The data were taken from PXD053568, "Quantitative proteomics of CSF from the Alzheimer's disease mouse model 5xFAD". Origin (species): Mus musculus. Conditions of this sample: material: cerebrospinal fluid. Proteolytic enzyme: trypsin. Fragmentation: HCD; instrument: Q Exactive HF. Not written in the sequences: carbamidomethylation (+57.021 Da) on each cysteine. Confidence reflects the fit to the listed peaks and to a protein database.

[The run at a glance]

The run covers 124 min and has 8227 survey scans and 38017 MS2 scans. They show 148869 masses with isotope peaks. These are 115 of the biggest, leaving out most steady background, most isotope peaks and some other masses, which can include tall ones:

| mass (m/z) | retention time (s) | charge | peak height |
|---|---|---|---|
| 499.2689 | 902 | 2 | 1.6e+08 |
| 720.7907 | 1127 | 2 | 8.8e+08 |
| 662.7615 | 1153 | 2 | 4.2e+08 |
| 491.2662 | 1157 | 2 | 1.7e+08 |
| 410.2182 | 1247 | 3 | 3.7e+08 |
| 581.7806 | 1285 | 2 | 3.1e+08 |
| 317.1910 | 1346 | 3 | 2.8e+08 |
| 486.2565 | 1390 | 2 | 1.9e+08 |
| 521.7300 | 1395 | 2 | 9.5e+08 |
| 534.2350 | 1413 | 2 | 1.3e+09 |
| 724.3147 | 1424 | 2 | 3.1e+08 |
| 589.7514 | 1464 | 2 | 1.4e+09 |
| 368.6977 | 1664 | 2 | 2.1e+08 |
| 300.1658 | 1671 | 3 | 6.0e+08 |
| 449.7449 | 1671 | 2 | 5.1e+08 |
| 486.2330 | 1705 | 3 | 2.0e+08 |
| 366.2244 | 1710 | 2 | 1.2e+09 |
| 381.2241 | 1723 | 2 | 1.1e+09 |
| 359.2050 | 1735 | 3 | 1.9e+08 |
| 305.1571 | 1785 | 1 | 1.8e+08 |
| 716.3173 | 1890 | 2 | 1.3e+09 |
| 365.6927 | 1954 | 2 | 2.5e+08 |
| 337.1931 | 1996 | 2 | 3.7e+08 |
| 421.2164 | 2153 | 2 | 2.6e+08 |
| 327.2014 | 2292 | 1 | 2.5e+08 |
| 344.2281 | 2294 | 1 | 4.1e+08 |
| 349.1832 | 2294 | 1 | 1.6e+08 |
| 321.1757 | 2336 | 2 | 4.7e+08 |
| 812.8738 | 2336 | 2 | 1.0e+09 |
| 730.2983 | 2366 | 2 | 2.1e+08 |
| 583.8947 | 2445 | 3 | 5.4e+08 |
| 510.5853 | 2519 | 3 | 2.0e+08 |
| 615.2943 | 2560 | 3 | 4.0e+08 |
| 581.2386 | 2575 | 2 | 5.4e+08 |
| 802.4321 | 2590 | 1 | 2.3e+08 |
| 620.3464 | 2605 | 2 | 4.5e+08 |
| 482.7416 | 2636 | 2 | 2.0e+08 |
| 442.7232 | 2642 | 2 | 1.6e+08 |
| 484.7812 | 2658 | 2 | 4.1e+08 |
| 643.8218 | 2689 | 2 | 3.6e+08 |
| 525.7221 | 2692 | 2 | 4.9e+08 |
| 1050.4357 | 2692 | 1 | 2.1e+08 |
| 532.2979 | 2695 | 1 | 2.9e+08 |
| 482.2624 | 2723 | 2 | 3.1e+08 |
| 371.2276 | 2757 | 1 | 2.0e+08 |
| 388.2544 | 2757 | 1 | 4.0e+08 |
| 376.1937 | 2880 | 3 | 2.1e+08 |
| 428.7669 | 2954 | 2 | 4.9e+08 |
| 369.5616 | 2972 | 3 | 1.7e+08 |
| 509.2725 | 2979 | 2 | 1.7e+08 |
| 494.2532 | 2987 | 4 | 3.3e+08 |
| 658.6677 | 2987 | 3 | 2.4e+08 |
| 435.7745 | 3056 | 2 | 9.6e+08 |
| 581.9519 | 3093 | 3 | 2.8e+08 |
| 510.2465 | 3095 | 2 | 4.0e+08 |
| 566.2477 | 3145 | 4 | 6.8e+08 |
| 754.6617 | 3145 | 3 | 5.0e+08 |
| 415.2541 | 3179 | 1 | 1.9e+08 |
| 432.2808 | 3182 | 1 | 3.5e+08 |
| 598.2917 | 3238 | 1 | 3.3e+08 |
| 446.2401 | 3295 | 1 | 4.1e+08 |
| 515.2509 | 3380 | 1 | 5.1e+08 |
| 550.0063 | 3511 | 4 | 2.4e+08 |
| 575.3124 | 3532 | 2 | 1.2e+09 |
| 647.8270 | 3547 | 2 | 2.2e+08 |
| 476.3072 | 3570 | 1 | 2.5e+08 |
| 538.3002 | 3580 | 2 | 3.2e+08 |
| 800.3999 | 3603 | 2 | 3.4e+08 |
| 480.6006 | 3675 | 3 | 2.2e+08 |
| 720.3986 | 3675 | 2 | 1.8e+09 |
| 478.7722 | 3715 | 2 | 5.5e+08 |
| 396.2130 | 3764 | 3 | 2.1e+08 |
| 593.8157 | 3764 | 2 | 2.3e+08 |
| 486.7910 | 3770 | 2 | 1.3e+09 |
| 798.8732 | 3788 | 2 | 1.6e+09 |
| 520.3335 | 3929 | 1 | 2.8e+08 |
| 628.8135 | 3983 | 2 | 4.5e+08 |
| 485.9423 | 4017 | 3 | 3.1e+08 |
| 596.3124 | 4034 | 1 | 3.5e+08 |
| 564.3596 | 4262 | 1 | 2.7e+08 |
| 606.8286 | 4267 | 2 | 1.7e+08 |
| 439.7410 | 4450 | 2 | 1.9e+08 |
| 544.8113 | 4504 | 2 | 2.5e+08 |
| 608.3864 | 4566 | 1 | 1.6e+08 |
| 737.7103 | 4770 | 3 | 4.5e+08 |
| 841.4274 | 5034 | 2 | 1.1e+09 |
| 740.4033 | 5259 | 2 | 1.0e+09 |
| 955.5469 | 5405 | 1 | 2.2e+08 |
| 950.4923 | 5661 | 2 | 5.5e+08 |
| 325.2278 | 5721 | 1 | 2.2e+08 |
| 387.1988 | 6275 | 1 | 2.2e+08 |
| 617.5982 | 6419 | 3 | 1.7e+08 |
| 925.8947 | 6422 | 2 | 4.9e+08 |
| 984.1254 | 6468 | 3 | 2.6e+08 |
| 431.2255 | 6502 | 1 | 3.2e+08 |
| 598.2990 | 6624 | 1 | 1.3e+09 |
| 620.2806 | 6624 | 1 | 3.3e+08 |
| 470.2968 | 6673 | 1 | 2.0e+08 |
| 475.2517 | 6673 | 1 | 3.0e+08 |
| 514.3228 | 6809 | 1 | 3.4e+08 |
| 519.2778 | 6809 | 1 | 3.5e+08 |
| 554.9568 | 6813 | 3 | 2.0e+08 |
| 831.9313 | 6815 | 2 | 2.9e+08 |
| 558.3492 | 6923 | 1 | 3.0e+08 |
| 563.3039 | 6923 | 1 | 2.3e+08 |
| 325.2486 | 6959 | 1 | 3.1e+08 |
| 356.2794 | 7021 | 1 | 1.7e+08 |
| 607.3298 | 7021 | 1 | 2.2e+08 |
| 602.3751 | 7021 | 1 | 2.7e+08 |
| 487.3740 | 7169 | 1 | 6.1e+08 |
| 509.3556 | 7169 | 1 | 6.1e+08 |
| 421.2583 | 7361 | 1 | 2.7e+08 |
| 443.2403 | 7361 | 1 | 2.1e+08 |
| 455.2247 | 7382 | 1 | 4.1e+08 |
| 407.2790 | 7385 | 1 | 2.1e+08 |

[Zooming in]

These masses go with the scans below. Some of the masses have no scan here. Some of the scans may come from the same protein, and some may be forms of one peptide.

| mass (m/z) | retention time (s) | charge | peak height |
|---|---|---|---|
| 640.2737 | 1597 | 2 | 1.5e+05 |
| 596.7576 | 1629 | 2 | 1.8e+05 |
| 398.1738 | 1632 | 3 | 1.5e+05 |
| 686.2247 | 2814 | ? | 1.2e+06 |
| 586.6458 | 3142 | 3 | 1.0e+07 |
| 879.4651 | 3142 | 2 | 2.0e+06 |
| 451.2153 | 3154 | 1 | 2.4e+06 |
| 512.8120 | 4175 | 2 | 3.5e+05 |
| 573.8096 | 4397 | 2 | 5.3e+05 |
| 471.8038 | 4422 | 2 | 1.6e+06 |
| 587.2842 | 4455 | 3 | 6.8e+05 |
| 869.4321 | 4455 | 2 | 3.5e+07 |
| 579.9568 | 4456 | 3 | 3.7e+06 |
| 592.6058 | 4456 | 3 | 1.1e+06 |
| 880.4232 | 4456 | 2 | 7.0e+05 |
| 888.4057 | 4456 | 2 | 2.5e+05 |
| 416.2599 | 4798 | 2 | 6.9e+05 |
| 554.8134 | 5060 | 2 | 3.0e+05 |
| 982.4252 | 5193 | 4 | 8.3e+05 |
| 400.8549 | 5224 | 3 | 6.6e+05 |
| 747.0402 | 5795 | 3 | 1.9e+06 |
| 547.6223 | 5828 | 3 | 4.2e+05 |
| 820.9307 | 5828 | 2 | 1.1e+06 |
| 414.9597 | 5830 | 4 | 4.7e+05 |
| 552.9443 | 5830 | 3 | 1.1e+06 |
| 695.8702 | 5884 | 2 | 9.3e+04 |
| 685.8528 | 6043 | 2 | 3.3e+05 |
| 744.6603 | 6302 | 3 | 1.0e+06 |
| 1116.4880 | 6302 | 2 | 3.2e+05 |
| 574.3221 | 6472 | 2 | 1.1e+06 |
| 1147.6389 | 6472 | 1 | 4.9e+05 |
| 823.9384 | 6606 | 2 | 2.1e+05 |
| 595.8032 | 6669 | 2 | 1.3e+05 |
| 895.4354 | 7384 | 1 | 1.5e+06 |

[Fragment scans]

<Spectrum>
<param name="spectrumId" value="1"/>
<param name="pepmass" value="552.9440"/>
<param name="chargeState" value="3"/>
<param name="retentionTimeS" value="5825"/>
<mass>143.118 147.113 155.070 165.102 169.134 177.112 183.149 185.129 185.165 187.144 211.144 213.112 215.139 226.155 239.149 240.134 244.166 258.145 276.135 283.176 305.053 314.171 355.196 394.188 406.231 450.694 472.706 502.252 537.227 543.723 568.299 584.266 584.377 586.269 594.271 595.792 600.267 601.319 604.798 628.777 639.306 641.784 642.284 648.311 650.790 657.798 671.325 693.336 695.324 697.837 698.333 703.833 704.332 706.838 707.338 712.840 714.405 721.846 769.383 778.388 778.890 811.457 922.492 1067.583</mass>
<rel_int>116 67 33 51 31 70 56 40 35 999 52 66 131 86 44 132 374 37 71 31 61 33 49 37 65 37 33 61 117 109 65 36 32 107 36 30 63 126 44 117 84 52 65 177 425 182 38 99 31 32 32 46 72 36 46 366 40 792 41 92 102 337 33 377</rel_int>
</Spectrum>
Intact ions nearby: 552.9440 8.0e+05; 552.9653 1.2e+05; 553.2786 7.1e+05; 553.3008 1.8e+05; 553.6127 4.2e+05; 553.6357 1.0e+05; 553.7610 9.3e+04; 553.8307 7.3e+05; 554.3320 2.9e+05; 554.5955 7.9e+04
Peptide call: TLFSSQIEELNLPK with a calcium ion in place of two protons (+37.947 Da); the site is not settled 90%
From: a variant or close relative of Serine protease inhibitor A3K (Serpina3k, P07759)
Assigned peaks: y1 147.113 | y2 244.166 | y5 584.377 | y10 2+ 604.798 | y11 2+ 648.311 | y12 2+ 721.846 | y13 2+ 778.388 | b2 215.139 | y2-H2O 226.155 | y10-H2O 2+ 595.792 | y11-H2O 2+ 639.306 | y12-H2O 2+ 712.840 | y13-H2O 2+ 769.383 | a2 187.144 | internal-LP-CO 183.149 | internal-LP 211.144 | y13 2+ M+1 778.890

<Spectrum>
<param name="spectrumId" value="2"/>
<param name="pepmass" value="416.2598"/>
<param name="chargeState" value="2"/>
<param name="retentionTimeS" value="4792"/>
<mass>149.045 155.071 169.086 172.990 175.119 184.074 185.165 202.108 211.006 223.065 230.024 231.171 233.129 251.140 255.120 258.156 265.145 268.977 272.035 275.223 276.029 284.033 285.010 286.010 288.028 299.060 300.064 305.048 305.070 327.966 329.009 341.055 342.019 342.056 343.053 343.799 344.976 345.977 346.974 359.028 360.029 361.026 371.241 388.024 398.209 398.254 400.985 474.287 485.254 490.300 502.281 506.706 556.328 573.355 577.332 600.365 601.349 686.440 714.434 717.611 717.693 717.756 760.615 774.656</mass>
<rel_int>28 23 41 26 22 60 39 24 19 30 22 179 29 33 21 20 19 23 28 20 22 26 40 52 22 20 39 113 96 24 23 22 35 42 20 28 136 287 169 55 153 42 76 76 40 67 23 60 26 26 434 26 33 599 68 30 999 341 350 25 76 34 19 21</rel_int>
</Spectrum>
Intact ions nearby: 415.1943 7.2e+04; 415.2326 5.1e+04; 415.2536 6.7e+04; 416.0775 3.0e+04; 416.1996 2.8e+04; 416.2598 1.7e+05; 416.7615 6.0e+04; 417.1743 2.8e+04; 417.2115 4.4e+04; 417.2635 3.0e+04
Peptide call: RTLMVLV 95%
From: Serine protease inhibitor A3K (Serpina3k, P07759) (or a close relative)
Assigned peaks: y2 231.171 | b2 258.156 | b3 371.241 | b4 502.281 | b5 601.349 | b6 714.434 | b4-NH3 485.254 | a4 474.287 | a5 573.355 | a6 686.440

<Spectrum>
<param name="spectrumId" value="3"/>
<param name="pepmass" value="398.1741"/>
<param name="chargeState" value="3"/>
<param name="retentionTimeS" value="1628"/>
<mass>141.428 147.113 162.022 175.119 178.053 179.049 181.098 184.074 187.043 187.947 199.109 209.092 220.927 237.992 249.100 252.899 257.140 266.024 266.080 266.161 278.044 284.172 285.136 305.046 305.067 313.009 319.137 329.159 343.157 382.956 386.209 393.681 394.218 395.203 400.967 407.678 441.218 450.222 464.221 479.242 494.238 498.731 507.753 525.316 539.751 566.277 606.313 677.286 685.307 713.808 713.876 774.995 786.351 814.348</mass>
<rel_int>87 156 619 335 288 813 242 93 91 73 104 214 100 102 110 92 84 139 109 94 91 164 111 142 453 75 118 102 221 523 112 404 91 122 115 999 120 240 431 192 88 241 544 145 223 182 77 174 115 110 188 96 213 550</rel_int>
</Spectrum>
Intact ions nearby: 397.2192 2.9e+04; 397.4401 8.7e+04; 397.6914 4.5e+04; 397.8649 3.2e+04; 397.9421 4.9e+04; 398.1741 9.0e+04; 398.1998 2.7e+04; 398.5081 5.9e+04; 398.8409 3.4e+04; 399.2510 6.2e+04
Peptide call: HFRDEELSC 99%
From: Serine protease inhibitor A3K (Serpina3k, P07759) (or a close relative)
Assigned peaks: y1 179.049 | y2 266.080 | b2 285.136 | b5 685.307 | b5 2+ 343.157 | b6 814.348 | b6 2+ 407.678 | b7 2+ 464.221 | b8-H2O 2+ 498.731 | a2 257.140 | a6 786.351

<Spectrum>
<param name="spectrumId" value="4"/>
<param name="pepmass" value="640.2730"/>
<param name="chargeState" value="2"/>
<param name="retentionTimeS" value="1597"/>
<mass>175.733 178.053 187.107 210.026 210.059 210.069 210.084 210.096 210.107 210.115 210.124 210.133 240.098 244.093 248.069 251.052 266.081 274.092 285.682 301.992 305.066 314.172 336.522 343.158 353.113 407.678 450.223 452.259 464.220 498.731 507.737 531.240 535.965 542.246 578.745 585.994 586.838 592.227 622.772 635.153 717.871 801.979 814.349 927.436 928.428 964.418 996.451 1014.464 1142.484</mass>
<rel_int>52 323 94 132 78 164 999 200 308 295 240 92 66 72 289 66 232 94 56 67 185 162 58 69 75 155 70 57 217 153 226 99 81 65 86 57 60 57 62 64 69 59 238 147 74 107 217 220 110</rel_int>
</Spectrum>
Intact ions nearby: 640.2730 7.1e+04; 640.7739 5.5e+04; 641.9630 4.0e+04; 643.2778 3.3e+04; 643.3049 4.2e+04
Relative to scan 3, the neutral mass is about 87.03 Da heavier. Recurring here: that scan's b5 2+, b6, b6 2+ and b7 2+. Shifted by that mass: scan 3's y1 to 266.081 (y2 here), y2 to 353.113 (y3 here).
Peptide call: HFRDEELSCS 99%
From: Serine protease inhibitor A3K (Serpina3k, P07759) (or a close relative)
Assigned peaks: y2 266.081 | y3 353.113 | y9 1142.484 | b5 2+ 343.158 | b6 814.349 | b6 2+ 407.678 | b7 927.436 | b7 2+ 464.220 | b8 1014.464 | b8 2+ 507.737 | y2-H2O 248.069 | b8-H2O 996.451 | b8-H2O 2+ 498.731 | b9-H2O 2+ 578.745

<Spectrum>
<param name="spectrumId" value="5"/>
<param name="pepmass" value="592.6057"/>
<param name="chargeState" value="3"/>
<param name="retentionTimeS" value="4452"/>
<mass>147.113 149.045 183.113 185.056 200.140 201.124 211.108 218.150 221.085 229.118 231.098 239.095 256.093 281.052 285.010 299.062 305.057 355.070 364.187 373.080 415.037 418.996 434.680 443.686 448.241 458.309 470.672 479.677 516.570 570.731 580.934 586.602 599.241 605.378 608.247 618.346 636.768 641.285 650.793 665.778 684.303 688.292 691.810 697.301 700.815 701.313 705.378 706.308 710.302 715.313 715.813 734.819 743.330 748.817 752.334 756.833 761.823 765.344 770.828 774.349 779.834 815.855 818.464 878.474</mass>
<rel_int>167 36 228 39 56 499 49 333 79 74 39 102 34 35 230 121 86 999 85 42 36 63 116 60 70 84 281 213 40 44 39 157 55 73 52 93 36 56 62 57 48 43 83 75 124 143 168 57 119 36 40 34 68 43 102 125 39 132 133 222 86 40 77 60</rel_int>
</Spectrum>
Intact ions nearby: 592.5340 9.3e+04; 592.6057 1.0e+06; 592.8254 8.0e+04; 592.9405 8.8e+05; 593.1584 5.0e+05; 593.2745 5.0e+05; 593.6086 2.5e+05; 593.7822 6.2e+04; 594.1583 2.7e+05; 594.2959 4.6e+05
Peptide call: EVFTEQADLSGITEAK plus a calcium ion in place of two protons (+37.947 Da), site not determined 90%
From: a variant or close relative of Serine protease inhibitor A3K (Serpina3k, P07759)
Assigned peaks: y1 147.113 | y2 218.150 | y4 448.241 | y6 618.346 | y7 705.378 | y8 818.464 | y13 2+ 700.815 | y14 2+ 774.349 | y14 3+ 516.570 | b2 229.118 | y2-H2O 200.140 | y12-H2O 2+ 641.285 | y13-H2O 2+ 691.810 | y14-H2O 2+ 765.344 | b2-H2O 211.108 | a2 201.124 | precursor-H2O 3+ 586.602 | y13 2+ M+1 701.313

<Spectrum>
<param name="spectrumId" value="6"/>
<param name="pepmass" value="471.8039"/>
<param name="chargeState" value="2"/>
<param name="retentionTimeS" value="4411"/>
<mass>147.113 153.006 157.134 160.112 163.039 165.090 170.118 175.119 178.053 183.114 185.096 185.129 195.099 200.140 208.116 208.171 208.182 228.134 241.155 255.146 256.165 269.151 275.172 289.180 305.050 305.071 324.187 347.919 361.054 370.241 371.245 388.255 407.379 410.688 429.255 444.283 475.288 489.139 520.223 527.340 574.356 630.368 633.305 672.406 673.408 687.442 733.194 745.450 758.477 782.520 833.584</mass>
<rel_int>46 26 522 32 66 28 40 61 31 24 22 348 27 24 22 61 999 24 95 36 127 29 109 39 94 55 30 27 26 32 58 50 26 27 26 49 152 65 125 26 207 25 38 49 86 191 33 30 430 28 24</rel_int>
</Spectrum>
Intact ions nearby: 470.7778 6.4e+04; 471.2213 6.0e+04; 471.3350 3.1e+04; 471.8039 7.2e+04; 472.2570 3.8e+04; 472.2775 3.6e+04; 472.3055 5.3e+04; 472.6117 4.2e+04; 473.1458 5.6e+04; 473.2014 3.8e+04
Peptide call: ALALVSLGAK 50% or ALAIVSLGAK 50%
The I/L forms fit the peaks equally well.
From: Serine protease inhibitor A3K (Serpina3k, P07759) (or a close relative)
Assigned peaks under the best match: y1 147.113 | y3 275.172 | y4 388.255 | y5 475.288 | y6 574.356 | y7 687.442 | y8 758.477 | b2 185.129 | b3 256.165 | y2-H2O 200.140 | a2 157.134

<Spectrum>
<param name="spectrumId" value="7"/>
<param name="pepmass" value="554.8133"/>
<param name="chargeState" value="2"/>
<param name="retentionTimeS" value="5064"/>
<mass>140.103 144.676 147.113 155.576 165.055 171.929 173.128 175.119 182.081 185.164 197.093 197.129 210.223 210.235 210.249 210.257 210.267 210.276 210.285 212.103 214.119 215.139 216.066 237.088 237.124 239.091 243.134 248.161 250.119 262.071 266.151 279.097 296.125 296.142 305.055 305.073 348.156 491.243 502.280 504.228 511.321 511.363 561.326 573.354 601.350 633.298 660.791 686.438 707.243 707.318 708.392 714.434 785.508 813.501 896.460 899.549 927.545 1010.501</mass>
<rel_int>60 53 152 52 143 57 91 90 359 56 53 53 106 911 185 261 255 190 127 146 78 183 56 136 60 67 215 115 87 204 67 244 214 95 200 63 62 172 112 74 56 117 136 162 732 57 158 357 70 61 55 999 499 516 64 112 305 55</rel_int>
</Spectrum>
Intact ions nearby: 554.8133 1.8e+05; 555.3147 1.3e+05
Against scan 2, this peptide measures about 277.11 Da heavier. The peaks in common include scan 2's b4, b5 and b6.
Peptide call: RTLMVLVNY 99%
From: Serine protease inhibitor A3K (Serpina3k, P07759) (or a close relative)
Assigned peaks: y1 182.081 | y2 296.125 | b4 502.280 | b5 601.350 | b6 714.434 | b7 813.501 | b8 927.545 | y2-NH3 279.097 | b4-NH3 2+ 243.134 | a5 573.354 | a6 686.438 | a7 785.508 | a8 899.549

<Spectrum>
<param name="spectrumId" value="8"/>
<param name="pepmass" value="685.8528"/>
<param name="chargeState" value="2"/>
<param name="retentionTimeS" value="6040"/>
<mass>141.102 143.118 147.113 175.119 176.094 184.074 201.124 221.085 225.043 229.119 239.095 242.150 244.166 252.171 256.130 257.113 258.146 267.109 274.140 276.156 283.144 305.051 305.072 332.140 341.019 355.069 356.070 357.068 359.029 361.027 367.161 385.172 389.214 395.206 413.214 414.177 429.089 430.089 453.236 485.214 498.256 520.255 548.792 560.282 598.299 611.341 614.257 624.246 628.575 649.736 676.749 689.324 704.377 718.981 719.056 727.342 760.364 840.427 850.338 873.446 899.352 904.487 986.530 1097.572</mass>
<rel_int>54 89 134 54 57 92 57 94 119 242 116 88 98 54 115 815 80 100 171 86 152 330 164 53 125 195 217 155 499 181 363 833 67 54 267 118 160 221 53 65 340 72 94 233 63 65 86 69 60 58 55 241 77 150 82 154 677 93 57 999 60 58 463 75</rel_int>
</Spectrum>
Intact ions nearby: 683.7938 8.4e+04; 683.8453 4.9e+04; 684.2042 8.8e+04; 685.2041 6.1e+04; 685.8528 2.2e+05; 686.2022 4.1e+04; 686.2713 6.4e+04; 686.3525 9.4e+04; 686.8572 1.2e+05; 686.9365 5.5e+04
Peptide call: (fo)-DLQILAEFHEK 80%
From: Serine protease inhibitor A3K (Serpina3k, P07759) (or a close relative), if the peptide is right
Assigned peaks: y1 147.113 | y2 276.156 | y3 413.214 | y4 560.282 | y5 689.324 | y6 760.364 | y7 873.446 | y8 986.530 | b2 257.113 | b3 385.172 | b4 498.256 | b5 611.341 | y2-H2O 258.146 | y3-H2O 395.206 | y9-NH3 1097.572 | y9-H2O 2+ 548.792 | b3-H2O 367.161 | a2 229.119 | internal-LQ 242.150 | internal-HE 267.109 | internal-EFH 414.177 | internal-AEFH 485.214

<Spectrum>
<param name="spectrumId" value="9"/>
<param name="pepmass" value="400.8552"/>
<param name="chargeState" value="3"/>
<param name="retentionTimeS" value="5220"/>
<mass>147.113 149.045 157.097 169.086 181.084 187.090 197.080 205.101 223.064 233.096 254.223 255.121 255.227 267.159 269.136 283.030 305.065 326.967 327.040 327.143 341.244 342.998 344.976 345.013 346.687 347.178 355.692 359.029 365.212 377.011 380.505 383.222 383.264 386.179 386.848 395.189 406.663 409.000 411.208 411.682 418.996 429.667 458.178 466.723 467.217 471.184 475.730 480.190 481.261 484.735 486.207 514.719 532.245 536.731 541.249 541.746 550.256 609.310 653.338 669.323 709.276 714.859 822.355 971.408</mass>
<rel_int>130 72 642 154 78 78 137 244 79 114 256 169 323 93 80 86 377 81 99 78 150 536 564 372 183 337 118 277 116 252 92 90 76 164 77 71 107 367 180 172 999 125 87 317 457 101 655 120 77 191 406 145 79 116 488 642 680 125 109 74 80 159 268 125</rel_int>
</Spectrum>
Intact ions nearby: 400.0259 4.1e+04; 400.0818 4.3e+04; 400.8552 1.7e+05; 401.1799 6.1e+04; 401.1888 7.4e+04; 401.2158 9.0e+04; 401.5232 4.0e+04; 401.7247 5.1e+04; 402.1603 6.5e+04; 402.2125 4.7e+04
Peptide call: not identified

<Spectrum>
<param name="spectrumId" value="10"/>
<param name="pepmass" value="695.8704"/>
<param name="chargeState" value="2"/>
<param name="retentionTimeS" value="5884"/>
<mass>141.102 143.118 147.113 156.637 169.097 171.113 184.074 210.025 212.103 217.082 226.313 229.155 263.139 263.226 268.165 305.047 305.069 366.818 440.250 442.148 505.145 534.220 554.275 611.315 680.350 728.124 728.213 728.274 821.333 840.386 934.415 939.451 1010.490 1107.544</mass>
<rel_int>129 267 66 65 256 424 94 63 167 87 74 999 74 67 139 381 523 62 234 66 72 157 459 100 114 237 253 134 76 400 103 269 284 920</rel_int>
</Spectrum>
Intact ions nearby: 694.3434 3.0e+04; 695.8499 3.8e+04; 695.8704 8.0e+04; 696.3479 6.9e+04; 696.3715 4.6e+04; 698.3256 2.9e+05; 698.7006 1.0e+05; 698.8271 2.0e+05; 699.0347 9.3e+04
Peptide call: AVLPAVCFNRPF 99%
From: a variant or close relative of Serine protease inhibitor A3K (Serpina3k, P07759)
Assigned peaks: y2 263.139 | y5 680.350 | y6 840.386 | y7 939.451 | y8 1010.490 | y9 1107.544 | y9 2+ 554.275 | b2 171.113 | a2 143.118 | internal-PA-CO 141.102 | internal-PA 169.097 | internal-PAV 268.165

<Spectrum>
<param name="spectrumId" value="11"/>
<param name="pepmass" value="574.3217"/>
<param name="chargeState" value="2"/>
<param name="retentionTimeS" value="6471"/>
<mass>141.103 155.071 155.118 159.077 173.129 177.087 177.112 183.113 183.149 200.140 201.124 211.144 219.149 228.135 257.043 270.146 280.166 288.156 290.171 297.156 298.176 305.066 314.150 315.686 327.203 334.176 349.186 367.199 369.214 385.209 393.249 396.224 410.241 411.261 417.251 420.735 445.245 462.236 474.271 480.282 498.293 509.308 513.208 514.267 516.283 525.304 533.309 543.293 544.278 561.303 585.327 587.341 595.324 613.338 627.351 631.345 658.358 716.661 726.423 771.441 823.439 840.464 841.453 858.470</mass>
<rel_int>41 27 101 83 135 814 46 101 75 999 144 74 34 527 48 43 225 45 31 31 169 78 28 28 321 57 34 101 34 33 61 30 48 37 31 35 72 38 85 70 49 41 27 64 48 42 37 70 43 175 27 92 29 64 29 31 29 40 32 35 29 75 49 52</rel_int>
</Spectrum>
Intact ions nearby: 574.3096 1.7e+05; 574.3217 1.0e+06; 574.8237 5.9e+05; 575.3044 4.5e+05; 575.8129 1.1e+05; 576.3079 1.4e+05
Peptide call: NIVFSPLSISA 99%
From: Serine protease inhibitor A3K (Serpina3k, P07759) (or a close relative)
Assigned peaks: y2 177.087 | y3 290.171 | y6 587.341 | b2 228.135 | b3 327.203 | b4 474.271 | b5 561.303 | b6 658.358 | b7 771.441 | b8 858.470 | y2-H2O 159.077 | b5-H2O 543.293 | b5-NH3 544.278 | b8-H2O 840.464 | b8-NH3 841.453 | a2 200.140 | a5 533.309 | internal-LS-CO 173.129 | internal-LS-H2O 183.113 | internal-PL-CO 183.149 | internal-LS 201.124 | internal-PL 211.144 | internal-SIS-H2O 270.146 | internal-SPL-H2O 280.166 | internal-SIS 288.156 | internal-SPL 298.176 | internal-VFS 334.176 | internal-SPLS 385.209 | internal-PLSI 411.261 | internal-FSPL 445.245 | internal-PLSIS 498.293

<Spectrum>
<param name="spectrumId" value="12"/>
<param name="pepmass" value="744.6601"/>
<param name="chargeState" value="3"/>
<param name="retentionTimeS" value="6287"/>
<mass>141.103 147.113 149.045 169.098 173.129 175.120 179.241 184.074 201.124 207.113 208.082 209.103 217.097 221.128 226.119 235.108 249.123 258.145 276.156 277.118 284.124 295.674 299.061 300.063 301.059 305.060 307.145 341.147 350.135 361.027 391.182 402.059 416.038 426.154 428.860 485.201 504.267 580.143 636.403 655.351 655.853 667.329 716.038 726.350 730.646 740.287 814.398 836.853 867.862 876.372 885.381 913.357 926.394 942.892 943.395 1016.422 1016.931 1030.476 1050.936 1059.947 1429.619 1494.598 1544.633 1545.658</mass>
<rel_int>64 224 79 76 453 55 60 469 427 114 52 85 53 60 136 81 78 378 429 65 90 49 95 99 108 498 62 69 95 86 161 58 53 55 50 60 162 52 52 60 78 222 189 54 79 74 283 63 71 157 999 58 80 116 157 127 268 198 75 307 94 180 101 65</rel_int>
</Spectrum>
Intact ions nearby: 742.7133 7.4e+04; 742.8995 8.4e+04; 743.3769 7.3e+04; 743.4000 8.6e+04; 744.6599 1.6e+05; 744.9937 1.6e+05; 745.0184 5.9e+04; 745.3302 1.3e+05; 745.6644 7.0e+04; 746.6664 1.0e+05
Peptide call: ISFDPQDTFESEFYLDEK and a sodium ion in place of a proton (+21.982 Da), position not fixed by the fragments 90%
From: Serine protease inhibitor A3K (Serpina3k, P07759) (or a close relative)
Assigned peaks: y1 147.113 | y2 276.156 | y3 391.182 | y4 504.267 | y5 667.329 | y6 814.398 | y8 1030.476 | y11 1429.619 | y12 1544.633 | y13 2+ 836.853 | y14 2+ 885.381 | y15 2+ 942.892 | y16 2+ 1016.422 | y17 2+ 1059.947 | b2 201.124 | y2-H2O 258.145 | y14-H2O 2+ 876.372 | y17-H2O 2+ 1050.936 | a2 173.129 | internal-SF-CO 207.113 | internal-SF-H2O 217.097 | internal-TF-CO 221.128 | internal-PQ 226.119 | internal-SF 235.108 | internal-TF 249.123 | internal-EF 277.118 | internal-DPQ 341.147 | internal-SFD 350.135 | internal-PQDTFE(na) 740.287 | y15 2+ M+1 943.395 | y16 2+ M+1 1016.931

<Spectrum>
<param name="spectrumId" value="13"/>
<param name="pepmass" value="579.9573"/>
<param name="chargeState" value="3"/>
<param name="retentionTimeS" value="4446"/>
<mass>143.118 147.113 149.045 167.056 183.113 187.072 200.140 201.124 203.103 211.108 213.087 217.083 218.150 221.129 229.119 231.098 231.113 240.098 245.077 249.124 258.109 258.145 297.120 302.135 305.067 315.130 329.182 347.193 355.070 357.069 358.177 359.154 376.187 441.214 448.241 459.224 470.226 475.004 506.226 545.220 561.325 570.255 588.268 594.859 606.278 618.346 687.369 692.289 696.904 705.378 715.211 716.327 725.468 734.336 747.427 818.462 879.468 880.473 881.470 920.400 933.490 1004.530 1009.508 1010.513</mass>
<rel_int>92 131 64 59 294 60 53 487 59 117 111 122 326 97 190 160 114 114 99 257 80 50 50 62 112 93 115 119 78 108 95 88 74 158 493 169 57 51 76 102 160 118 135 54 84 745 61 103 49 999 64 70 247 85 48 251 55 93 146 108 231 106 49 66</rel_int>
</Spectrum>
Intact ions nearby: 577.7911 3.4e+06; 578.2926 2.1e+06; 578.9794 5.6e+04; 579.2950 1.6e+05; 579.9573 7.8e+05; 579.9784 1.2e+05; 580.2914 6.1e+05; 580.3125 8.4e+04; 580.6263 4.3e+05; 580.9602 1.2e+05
Against scan 5, this peptide measures about 37.95 Da lighter. The peaks in common include that scan's b2, y1, y2, y4, y6, y7 and y8.
Peptide call: EVFTEQADLSGITEAK 99%
From: a variant or close relative of Serine protease inhibitor A3K (Serpina3k, P07759)
Assigned peaks: y1 147.113 | y2 218.150 | y3 347.193 | y4 448.241 | y5 561.325 | y6 618.346 | y7 705.378 | y8 818.462 | y9 933.490 | y10 1004.530 | b2 229.119 | b3 376.187 | b5 606.278 | b6 734.336 | b8 920.400 | y2-H2O 200.140 | y3-H2O 329.182 | y7-H2O 687.369 | b2-H2O 211.108 | b3-H2O 358.177 | b4-H2O 459.224 | b5-H2O 588.268 | b6-H2O 716.327 | a2 201.124 | internal-AD 187.072 | internal-TE-CO 203.103 | internal-TE-H2O 213.087 | internal-FT-CO 221.129 | internal-TE 231.098 | internal-FT-H2O 231.113 | internal-EQ-H2O 240.098 | internal-FT 249.124 | internal-EQ 258.109 | internal-LSG 258.145 | internal-TEA 302.135 | internal-QAD 315.130 | internal-TEQ 359.154 | internal-FTEQ 506.226

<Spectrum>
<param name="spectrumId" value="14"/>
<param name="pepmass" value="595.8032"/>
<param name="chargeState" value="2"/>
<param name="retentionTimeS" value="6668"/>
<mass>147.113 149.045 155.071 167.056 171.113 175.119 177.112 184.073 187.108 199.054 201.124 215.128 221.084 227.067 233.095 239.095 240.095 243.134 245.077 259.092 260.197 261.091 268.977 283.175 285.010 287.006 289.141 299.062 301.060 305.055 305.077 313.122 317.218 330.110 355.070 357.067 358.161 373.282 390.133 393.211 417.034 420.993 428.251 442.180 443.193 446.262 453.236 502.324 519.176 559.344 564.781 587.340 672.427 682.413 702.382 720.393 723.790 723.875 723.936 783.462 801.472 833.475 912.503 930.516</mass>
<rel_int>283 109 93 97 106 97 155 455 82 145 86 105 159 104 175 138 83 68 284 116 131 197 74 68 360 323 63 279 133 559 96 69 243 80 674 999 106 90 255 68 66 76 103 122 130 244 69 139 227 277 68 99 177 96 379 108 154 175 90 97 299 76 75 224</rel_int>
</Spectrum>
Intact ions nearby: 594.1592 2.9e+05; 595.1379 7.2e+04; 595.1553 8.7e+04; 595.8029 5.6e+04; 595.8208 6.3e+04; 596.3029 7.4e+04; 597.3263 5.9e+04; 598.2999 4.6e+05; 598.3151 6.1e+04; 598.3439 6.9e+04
Peptide call: (fo)-TMEEILEGLK 85%
From: Serine protease inhibitor A3K (Serpina3k, P07759)
Assigned peaks: y1 147.113 | y2 260.197 | y3 317.218 | y4 446.262 | y5 559.344 | y6 672.427 | y7 801.472 | y8 930.516 | b2 261.091 | b3 390.133 | b4 519.176 | y4-H2O 428.251 | y7-H2O 783.462 | y8-H2O 912.503 | a2 233.095

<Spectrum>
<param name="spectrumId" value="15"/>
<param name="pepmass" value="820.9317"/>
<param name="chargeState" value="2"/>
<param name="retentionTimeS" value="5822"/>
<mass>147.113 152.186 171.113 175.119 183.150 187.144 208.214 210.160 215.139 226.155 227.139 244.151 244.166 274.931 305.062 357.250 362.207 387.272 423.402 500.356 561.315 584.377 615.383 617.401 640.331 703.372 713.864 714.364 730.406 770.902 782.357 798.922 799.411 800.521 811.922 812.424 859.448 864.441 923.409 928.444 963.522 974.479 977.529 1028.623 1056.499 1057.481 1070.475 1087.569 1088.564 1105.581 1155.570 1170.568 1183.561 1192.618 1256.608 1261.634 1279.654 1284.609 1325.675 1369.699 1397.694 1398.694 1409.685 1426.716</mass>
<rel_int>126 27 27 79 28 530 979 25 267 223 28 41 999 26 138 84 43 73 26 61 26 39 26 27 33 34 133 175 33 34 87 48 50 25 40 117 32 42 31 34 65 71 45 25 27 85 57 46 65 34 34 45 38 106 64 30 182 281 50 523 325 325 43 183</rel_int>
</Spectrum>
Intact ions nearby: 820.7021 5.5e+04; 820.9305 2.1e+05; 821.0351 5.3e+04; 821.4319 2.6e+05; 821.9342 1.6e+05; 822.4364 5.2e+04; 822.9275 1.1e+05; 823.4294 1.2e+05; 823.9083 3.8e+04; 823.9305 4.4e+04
Against scan 1, this peptide measures about 15.96 Da lighter. The peaks in common include that scan's b2, y1, y2 and y5. Shifted by that mass, divided by the ion's charge: scan 1's y11 2+ to 640.331, y12 2+ to 713.864.
Peptide call: TLFSSQIEELNLPK + a sodium ion in place of a proton (+21.982 Da) (site open) 90%
From: a variant or close relative of Serine protease inhibitor A3K (Serpina3k, P07759)
Assigned peaks: y1 147.113 | y2 244.166 | y3 357.250 | y5 584.377 | y7 864.441 | y8 977.529 | y9 1105.581 | y10 1192.618 | y11 1279.654 | y11 2+ 640.331 | y12 1426.716 | y12 2+ 713.864 | b2 215.139 | b3 362.207 | b8 928.444 | b9 1057.481 | b10 1170.568 | b11 1284.609 | b12 1397.694 | y2-H2O 226.155 | y2-NH3 227.139 | y9-H2O 1087.569 | y9-NH3 1088.564 | y11-H2O 1261.634 | y12-NH3 1409.685 | a2 187.144 | a11 1256.608 | a12 1369.699 | precursor-H2O 2+ 811.922 | precursor-NH3 2+ 812.424 | y12 2+ M+1 714.364 | b12 M+1 1398.694

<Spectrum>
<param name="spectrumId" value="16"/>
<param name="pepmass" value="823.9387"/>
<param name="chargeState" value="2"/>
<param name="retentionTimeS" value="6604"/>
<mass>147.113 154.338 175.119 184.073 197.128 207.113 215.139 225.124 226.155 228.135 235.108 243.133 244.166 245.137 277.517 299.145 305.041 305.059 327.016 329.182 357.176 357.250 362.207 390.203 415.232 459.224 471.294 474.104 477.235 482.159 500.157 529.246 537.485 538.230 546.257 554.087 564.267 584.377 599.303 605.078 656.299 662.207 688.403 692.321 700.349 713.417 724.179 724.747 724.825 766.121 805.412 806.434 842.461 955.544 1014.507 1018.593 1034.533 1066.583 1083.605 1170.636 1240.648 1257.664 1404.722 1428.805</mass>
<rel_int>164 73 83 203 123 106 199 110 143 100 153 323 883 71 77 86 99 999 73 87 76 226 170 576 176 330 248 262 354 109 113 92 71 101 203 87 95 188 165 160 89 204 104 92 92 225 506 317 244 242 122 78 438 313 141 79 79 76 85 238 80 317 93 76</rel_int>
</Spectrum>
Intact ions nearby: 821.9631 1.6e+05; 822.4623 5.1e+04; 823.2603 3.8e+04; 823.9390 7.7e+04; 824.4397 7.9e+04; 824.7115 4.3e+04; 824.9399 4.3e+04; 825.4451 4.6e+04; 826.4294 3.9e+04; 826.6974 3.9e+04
Against scan 15, the neutral mass is about 6.01 Da heavier. Shared peaks include that scan's y1, y2, y3 and y5.
Peptide call: (fo)-TLFSSQIEELNLPK 90%
From: a variant or close relative of Serine protease inhibitor A3K (Serpina3k, P07759)
Assigned peaks: y1 147.113 | y2 244.166 | y3 357.250 | y4 471.294 | y5 584.377 | y6 713.417 | y7 842.461 | y8 955.544 | y9 1083.605 | y10 1170.636 | y11 1257.664 | b2 243.133 | b3 390.203 | b4 477.235 | b5 564.267 | b6 692.321 | b7 805.412 | y2-H2O 226.155 | y9-NH3 1066.583 | y11-NH3 1240.648 | b2-H2O 225.124 | b4-H2O 459.224 | b5-H2O 546.257 | a2 215.139 | a3 362.207 | internal-FS-CO 207.113 | internal-LN 228.135 | internal-FS 235.108 | internal-SQI 329.182 | internal-ELN 357.176

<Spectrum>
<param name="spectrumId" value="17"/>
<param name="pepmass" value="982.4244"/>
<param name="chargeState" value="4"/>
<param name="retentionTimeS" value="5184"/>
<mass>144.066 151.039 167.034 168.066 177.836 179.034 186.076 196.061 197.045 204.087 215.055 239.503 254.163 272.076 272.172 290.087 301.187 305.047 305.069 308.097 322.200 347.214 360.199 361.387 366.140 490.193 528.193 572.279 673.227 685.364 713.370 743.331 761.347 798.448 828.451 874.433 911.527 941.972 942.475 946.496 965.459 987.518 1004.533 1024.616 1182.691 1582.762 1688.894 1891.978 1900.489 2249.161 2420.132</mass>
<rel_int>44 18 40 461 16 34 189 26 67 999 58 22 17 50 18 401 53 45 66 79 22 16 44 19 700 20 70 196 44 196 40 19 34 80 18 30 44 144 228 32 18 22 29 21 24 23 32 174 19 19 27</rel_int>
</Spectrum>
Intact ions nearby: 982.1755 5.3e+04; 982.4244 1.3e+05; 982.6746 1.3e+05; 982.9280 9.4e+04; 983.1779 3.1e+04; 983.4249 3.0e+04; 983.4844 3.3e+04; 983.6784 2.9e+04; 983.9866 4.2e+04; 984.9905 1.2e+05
Peptide call: YTGN(HexNAc4Hex5NeuGc2)ASALLILPDQGR picked at isotope +1 90%
From: Serine protease inhibitor A3K (Serpina3k, P07759)
Assigned peaks: y3 360.199 | y5 572.279 | y6 685.364 | y7 798.448 | y8 911.527 | y9 1024.616 | y11 1182.691 | b10 1004.533 | b5-NH3 490.193 | b8-NH3 761.347 | b9-NH3 874.433 | b10-NH3 987.518 | HexNAc fragment oxonium 144.066 | HexNAc-2H2O oxonium 168.066 | HexNAc-H2O oxonium 186.076 | HexNAc oxonium 204.087 | NeuGc-H2O oxonium 290.087 | NeuGc oxonium 308.097 | HexHexNAc oxonium 366.140 | Hex2HexNAc oxonium 528.193 | Y1 2+ 946.496 | Y0 1688.894 | Y1 1891.978

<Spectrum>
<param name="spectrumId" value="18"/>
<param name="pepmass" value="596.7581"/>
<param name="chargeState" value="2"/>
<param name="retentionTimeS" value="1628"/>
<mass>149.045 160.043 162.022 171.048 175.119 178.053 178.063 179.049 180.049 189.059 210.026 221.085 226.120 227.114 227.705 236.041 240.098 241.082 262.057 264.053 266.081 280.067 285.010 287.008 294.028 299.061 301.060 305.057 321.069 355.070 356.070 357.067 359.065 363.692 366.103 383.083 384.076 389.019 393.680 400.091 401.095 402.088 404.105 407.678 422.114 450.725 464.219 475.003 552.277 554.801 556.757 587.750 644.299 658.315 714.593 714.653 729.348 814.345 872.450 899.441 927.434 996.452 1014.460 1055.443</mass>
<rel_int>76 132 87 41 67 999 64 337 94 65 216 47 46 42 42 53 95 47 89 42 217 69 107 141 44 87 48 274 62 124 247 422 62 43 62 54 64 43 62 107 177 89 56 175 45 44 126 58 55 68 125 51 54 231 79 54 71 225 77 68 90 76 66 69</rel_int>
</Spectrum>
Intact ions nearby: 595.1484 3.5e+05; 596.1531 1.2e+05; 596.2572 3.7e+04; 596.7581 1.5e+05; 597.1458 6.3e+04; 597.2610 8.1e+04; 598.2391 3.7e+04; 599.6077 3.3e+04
Same neutral mass as scan 3, in a different charge state and at about the same time. The peaks in common include scan 3's b6, b6 2+, b7 2+, y1 and y2.
Peptide call: HFRDEELSC 95%
From: Serine protease inhibitor A3K (Serpina3k, P07759) (or a close relative)
Assigned peaks: y1 179.049 | y2 266.081 | y8 1055.443 | b6 814.345 | b6 2+ 407.678 | b7 927.434 | b7 2+ 464.219 | b8 1014.460 | b8-H2O 996.452 | a7 899.441 | precursor-H2O 2+ 587.750

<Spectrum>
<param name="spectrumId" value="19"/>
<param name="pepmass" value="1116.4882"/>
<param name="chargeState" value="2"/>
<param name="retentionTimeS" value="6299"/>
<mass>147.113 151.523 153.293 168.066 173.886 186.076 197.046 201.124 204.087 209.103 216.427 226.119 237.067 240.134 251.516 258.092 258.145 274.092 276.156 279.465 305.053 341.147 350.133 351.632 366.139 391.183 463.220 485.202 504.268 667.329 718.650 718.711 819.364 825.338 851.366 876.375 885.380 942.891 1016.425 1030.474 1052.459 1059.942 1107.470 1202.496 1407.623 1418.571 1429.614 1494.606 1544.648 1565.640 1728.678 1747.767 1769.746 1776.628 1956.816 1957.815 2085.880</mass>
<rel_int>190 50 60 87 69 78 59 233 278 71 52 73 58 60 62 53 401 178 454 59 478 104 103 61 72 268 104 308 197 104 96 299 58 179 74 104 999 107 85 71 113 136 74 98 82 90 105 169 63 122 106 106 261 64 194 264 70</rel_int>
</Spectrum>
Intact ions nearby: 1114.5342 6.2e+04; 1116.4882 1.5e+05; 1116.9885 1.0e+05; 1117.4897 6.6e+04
The same neutral mass as scan 12, in a different charge state and at about the same time. A modification may sit on another residue here, which would move the fragments between the two sites. The peaks in common include scan 12's y4, y5, y8, y12, y14 2+, y15 2+, y16 2+ and y17 2+.
Peptide call: ISFDPQDTFESEFYLDEK + a sodium ion in place of a proton (+21.982 Da) (site open) 90%
From: Serine protease inhibitor A3K (Serpina3k, P07759) (or a close relative)
Assigned peaks: y1 147.113 | y2 276.156 | y3 391.183 | y4 504.268 | y5 667.329 | y8 1030.474 | y11 1407.623 | y12 1544.648 | y14 1769.746 | y14 2+ 885.380 | y15 2+ 942.891 | y16 2+ 1016.425 | y17 2+ 1059.942 | b2 201.124 | b4 463.220 | b7 825.338 | b10 1202.496 | b12 1418.571 | b13 1565.640 | b16 1956.816 | b17 2085.880 | y2-H2O 258.145 | y14-H2O 2+ 876.375 | precursor-H2O 2+ 1107.470 | internal-PQ 226.119 | internal-DPQ 341.147 | internal-SFD 350.133 | b16 M+1 1957.815

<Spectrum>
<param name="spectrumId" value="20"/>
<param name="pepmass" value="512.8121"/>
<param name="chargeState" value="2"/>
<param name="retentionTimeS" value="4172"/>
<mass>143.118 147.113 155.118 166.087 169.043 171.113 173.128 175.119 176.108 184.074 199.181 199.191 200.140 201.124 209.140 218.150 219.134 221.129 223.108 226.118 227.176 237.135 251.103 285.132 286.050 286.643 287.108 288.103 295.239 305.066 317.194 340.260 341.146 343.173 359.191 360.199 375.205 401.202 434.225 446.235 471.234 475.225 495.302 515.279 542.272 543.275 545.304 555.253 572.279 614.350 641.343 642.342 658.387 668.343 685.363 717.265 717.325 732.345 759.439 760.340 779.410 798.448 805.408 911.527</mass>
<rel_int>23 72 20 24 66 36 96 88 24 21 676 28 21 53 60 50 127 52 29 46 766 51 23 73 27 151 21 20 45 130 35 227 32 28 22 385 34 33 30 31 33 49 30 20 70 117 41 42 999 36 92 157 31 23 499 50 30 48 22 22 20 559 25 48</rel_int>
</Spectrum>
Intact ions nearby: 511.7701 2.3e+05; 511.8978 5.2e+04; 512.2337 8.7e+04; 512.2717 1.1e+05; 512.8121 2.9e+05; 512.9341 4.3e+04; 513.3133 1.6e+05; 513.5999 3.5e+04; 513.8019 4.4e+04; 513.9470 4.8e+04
Peptide call: LLILPDQGR 99%
From: Serine protease inhibitor A3K (Serpina3k, P07759)
Assigned peaks: y1 175.119 | y3 360.199 | y4 475.225 | y5 572.279 | y5 2+ 286.643 | y6 685.363 | y7 798.448 | y8 911.527 | b2 227.176 | b3 340.260 | y3-NH3 343.173 | y5-NH3 555.253 | y6-NH3 668.343 | a2 199.181 | internal-PDQ 341.146

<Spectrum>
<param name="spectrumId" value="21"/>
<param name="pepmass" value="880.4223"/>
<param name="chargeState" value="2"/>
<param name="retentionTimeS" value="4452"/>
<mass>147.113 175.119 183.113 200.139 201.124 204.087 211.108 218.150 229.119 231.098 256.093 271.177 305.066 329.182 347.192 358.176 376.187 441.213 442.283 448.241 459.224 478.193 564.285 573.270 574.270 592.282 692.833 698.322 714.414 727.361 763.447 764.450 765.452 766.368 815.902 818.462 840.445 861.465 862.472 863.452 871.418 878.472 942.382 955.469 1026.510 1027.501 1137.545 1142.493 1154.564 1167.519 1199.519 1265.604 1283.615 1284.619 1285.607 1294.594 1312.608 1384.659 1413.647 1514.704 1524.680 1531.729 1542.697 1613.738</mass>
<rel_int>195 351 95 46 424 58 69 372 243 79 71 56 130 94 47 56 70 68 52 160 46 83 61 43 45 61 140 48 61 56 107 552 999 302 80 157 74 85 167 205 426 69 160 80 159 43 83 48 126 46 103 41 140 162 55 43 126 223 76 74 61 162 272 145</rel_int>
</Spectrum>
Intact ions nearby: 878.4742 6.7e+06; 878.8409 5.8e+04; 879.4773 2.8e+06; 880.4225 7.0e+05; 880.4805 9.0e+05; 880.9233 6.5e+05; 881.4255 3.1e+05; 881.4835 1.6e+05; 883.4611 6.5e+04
Compared with scan 13, this peptide measures about 21.98 Da heavier. Shared peaks include scan 13's b2, b3, y1, y2, y3, y4 and y8. Shifted by that mass: scan 13's b8 to 942.382, y9 to 955.469, y10 to 1026.510.
Peptide call: EVFTEQADLSGITEAK and a sodium ion in place of a proton (+21.982 Da), position not fixed by the fragments 90%
From: a variant or close relative of Serine protease inhibitor A3K (Serpina3k, P07759)
Assigned peaks: y1 147.113 | y2 218.150 | y3 347.192 | y4 448.241 | y8 818.462 | y9 955.469 | y10 1026.510 | y11 1154.564 | y12 1283.615 | y13 1384.659 | y13 2+ 692.833 | y14 1531.729 | y14 2+ 766.368 | y15 2+ 815.902 | b2 229.119 | b3 376.187 | b8 942.382 | b10 1142.493 | b11 1199.519 | b12 1312.608 | b13 1413.647 | b14 1542.697 | b15 1613.738 | y2-H2O 200.139 | y3-H2O 329.182 | y11-NH3 1137.545 | y12-H2O 1265.604 | y14-NH3 1514.704 | b2-H2O 211.108 | b3-H2O 358.176 | b4-H2O 459.224 | b12-H2O 1294.594 | b14-H2O 1524.680 | a2 201.124 | precursor-H2O 2+ 871.418 | internal-TE 231.098 | y12 M+1 1284.619

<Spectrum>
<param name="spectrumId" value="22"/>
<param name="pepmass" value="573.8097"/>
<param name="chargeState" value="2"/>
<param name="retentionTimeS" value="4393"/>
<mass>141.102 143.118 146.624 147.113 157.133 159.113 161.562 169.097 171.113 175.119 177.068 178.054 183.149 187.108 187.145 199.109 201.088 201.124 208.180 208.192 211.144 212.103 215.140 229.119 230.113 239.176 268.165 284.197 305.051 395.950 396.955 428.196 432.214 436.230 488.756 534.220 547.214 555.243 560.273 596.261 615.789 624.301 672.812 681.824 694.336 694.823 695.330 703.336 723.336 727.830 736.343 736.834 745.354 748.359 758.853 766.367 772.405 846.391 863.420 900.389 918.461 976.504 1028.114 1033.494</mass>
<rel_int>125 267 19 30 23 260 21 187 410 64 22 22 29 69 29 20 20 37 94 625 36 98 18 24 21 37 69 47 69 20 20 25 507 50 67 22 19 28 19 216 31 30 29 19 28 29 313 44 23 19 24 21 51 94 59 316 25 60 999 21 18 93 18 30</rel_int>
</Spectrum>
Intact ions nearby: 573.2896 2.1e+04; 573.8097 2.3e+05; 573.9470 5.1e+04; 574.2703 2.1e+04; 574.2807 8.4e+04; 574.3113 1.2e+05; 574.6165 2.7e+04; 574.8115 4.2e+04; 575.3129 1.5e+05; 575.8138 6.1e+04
Relative to scan 10, the neutral mass is about 244.12 Da lighter. Recurring here: scan 10's b2. Moved by the same mass: scan 10's y5 to 436.230 (y3 here), y6 to 596.261 (y4 here), y7 to 695.330 (y5 here), y8 to 766.367 (y6 here), y9 to 863.420 (y7 here).
Peptide call: AVLPAVCFNR 99%
From: a variant or close relative of Serine protease inhibitor A3K (Serpina3k, P07759)
Assigned peaks: y1 175.119 | y3 436.230 | y4 596.261 | y5 695.330 | y6 766.367 | y7 863.420 | y7 2+ 432.214 | y8 976.504 | y8 2+ 488.756 | b2 171.113 | b3 284.197 | y7-NH3 846.391 | a2 143.118 | internal-PA-CO 141.102 | internal-PA 169.097 | internal-LP-CO 183.149 | internal-LP 211.144 | internal-PAV 268.165 | internal-PAVC 428.196

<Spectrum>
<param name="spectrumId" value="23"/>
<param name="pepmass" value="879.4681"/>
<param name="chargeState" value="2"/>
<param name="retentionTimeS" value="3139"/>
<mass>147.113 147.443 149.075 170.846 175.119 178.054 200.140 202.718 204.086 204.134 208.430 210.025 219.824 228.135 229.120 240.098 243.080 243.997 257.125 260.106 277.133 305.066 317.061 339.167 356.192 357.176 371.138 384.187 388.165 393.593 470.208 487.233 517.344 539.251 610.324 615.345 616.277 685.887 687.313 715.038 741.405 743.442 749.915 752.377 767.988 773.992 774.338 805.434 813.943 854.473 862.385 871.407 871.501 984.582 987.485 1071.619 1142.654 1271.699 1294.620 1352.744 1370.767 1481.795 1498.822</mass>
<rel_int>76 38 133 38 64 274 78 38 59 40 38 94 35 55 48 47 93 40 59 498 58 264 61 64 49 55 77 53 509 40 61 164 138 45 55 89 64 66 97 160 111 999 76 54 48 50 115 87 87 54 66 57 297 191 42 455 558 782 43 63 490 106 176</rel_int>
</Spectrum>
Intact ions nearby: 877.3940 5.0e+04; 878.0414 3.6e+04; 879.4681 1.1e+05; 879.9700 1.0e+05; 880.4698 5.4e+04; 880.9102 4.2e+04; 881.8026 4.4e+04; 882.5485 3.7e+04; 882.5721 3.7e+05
Peptide call: MQQVEASLQPETLRK 99%
From: Serine protease inhibitor A3K (Serpina3k, P07759) (or a close relative)
Assigned peaks: y1 147.113 | y4 517.344 | y6 743.442 | y7 871.501 | y8 984.582 | y9 1071.619 | y10 1142.654 | y11 1271.699 | y12 1370.767 | y12 2+ 685.887 | y13 1498.822 | y13 2+ 749.915 | y14 2+ 813.943 | b2 260.106 | b3 388.165 | b4 487.233 | b5 616.277 | b6 687.313 | b7 774.338 | y7-NH3 854.473 | y12-H2O 1352.744 | y13-NH3 1481.795 | y13-NH3 2+ 741.405 | y14-NH3 2+ 805.434 | b2-NH3 243.080 | b3-NH3 371.138 | b4-NH3 470.208 | internal-QV-CO 200.140 | internal-QV 228.135 | internal-VE 229.120 | internal-QQ 257.125 | internal-QVE-H2O 339.167 | internal-QQV 356.192 | internal-QVE 357.176

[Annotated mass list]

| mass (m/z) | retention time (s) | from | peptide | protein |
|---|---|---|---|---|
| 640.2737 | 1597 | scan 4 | HFRDEELSCS | Serpina3k (or a close relative) |
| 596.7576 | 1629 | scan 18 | HFRDEELSC | Serpina3k (or a close relative) |
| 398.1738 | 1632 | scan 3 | HFRDEELSC | Serpina3k (or a close relative) |
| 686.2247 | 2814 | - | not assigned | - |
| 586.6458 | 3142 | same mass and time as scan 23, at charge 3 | MQQVEASLQPETLRK | Serpina3k (or a close relative) |
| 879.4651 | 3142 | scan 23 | MQQVEASLQPETLRK | Serpina3k (or a close relative) |
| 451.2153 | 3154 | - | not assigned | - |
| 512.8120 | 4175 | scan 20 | LLILPDQGR | Serpina3k |
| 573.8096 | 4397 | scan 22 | AVLPAVCFNR | a variant or close relative of Serpina3k |
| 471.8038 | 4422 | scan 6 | ALALVSLGAK (I or L uncertain) | Serpina3k (or a close relative) |
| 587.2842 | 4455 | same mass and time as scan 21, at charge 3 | EVFTEQADLSGITEAK plus a sodium ion in place of a proton (+21.982 Da), site not determined | a variant or close relative of Serpina3k |
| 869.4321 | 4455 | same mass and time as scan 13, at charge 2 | EVFTEQADLSGITEAK | a variant or close relative of Serpina3k |
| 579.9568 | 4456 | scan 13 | EVFTEQADLSGITEAK | a variant or close relative of Serpina3k |
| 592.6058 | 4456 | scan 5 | EVFTEQADLSGITEAK with a calcium ion in place of two protons (+37.947 Da); the site is not settled | a variant or close relative of Serpina3k |
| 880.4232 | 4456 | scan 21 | EVFTEQADLSGITEAK with a sodium ion in place of a proton (+21.982 Da) (unlocalised) | a variant or close relative of Serpina3k |
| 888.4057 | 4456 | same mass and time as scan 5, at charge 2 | EVFTEQADLSGITEAK with a calcium ion in place of two protons (+37.947 Da) (unlocalised) | a variant or close relative of Serpina3k |
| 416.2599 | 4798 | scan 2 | RTLMVLV | Serpina3k (or a close relative) |
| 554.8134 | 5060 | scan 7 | RTLMVLVNY | Serpina3k (or a close relative) |
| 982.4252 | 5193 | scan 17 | YTGN(HexNAc4Hex5NeuGc2)ASALLILPDQGR picked at isotope +1 | Serpina3k |
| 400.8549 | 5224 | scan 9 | not assigned | - |
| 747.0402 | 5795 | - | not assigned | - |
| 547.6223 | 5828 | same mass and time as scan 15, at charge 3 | TLFSSQIEELNLPK and a sodium ion in place of a proton (+21.982 Da), position not fixed by the fragments | a variant or close relative of Serpina3k |
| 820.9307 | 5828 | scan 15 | TLFSSQIEELNLPK plus a sodium ion in place of a proton (+21.982 Da), site not determined | a variant or close relative of Serpina3k |
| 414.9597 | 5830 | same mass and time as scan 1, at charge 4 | TLFSSQIEELNLPK and a calcium ion in place of two protons (+37.947 Da), position not fixed by the fragments | a variant or close relative of Serpina3k |
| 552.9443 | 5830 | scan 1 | TLFSSQIEELNLPK with a calcium ion in place of two protons (+37.947 Da) (unlocalised) | a variant or close relative of Serpina3k |
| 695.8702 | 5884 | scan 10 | AVLPAVCFNRPF | a variant or close relative of Serpina3k |
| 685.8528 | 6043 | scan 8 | (fo)-DLQILAEFHEK (uncertain) | Serpina3k (or a close relative), if the peptide is right |
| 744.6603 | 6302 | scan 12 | ISFDPQDTFESEFYLDEK + a sodium ion in place of a proton (+21.982 Da) (site open) | Serpina3k (or a close relative) |
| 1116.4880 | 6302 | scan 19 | ISFDPQDTFESEFYLDEK and a sodium ion in place of a proton (+21.982 Da), position not fixed by the fragments | Serpina3k (or a close relative) |
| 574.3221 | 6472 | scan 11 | NIVFSPLSISA | Serpina3k (or a close relative) |
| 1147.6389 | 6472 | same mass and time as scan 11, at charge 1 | NIVFSPLSISA | Serpina3k (or a close relative) |
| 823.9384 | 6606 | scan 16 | (fo)-TLFSSQIEELNLPK | a variant or close relative of Serpina3k |
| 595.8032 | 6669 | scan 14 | (fo)-TMEEILEGLK | Serpina3k |
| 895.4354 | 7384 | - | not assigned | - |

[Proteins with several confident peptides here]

- Scans 1, 2, 3, 4, 5, 6, 7, 10, 11, 12, 13, 14, 15, 16, 17, 18, 19, 20, 21, 22 and 23: 15 peptides of Serine protease inhibitor A3K (Serpina3k, P07759) or of its close relatives. Scan 8 may belong here too.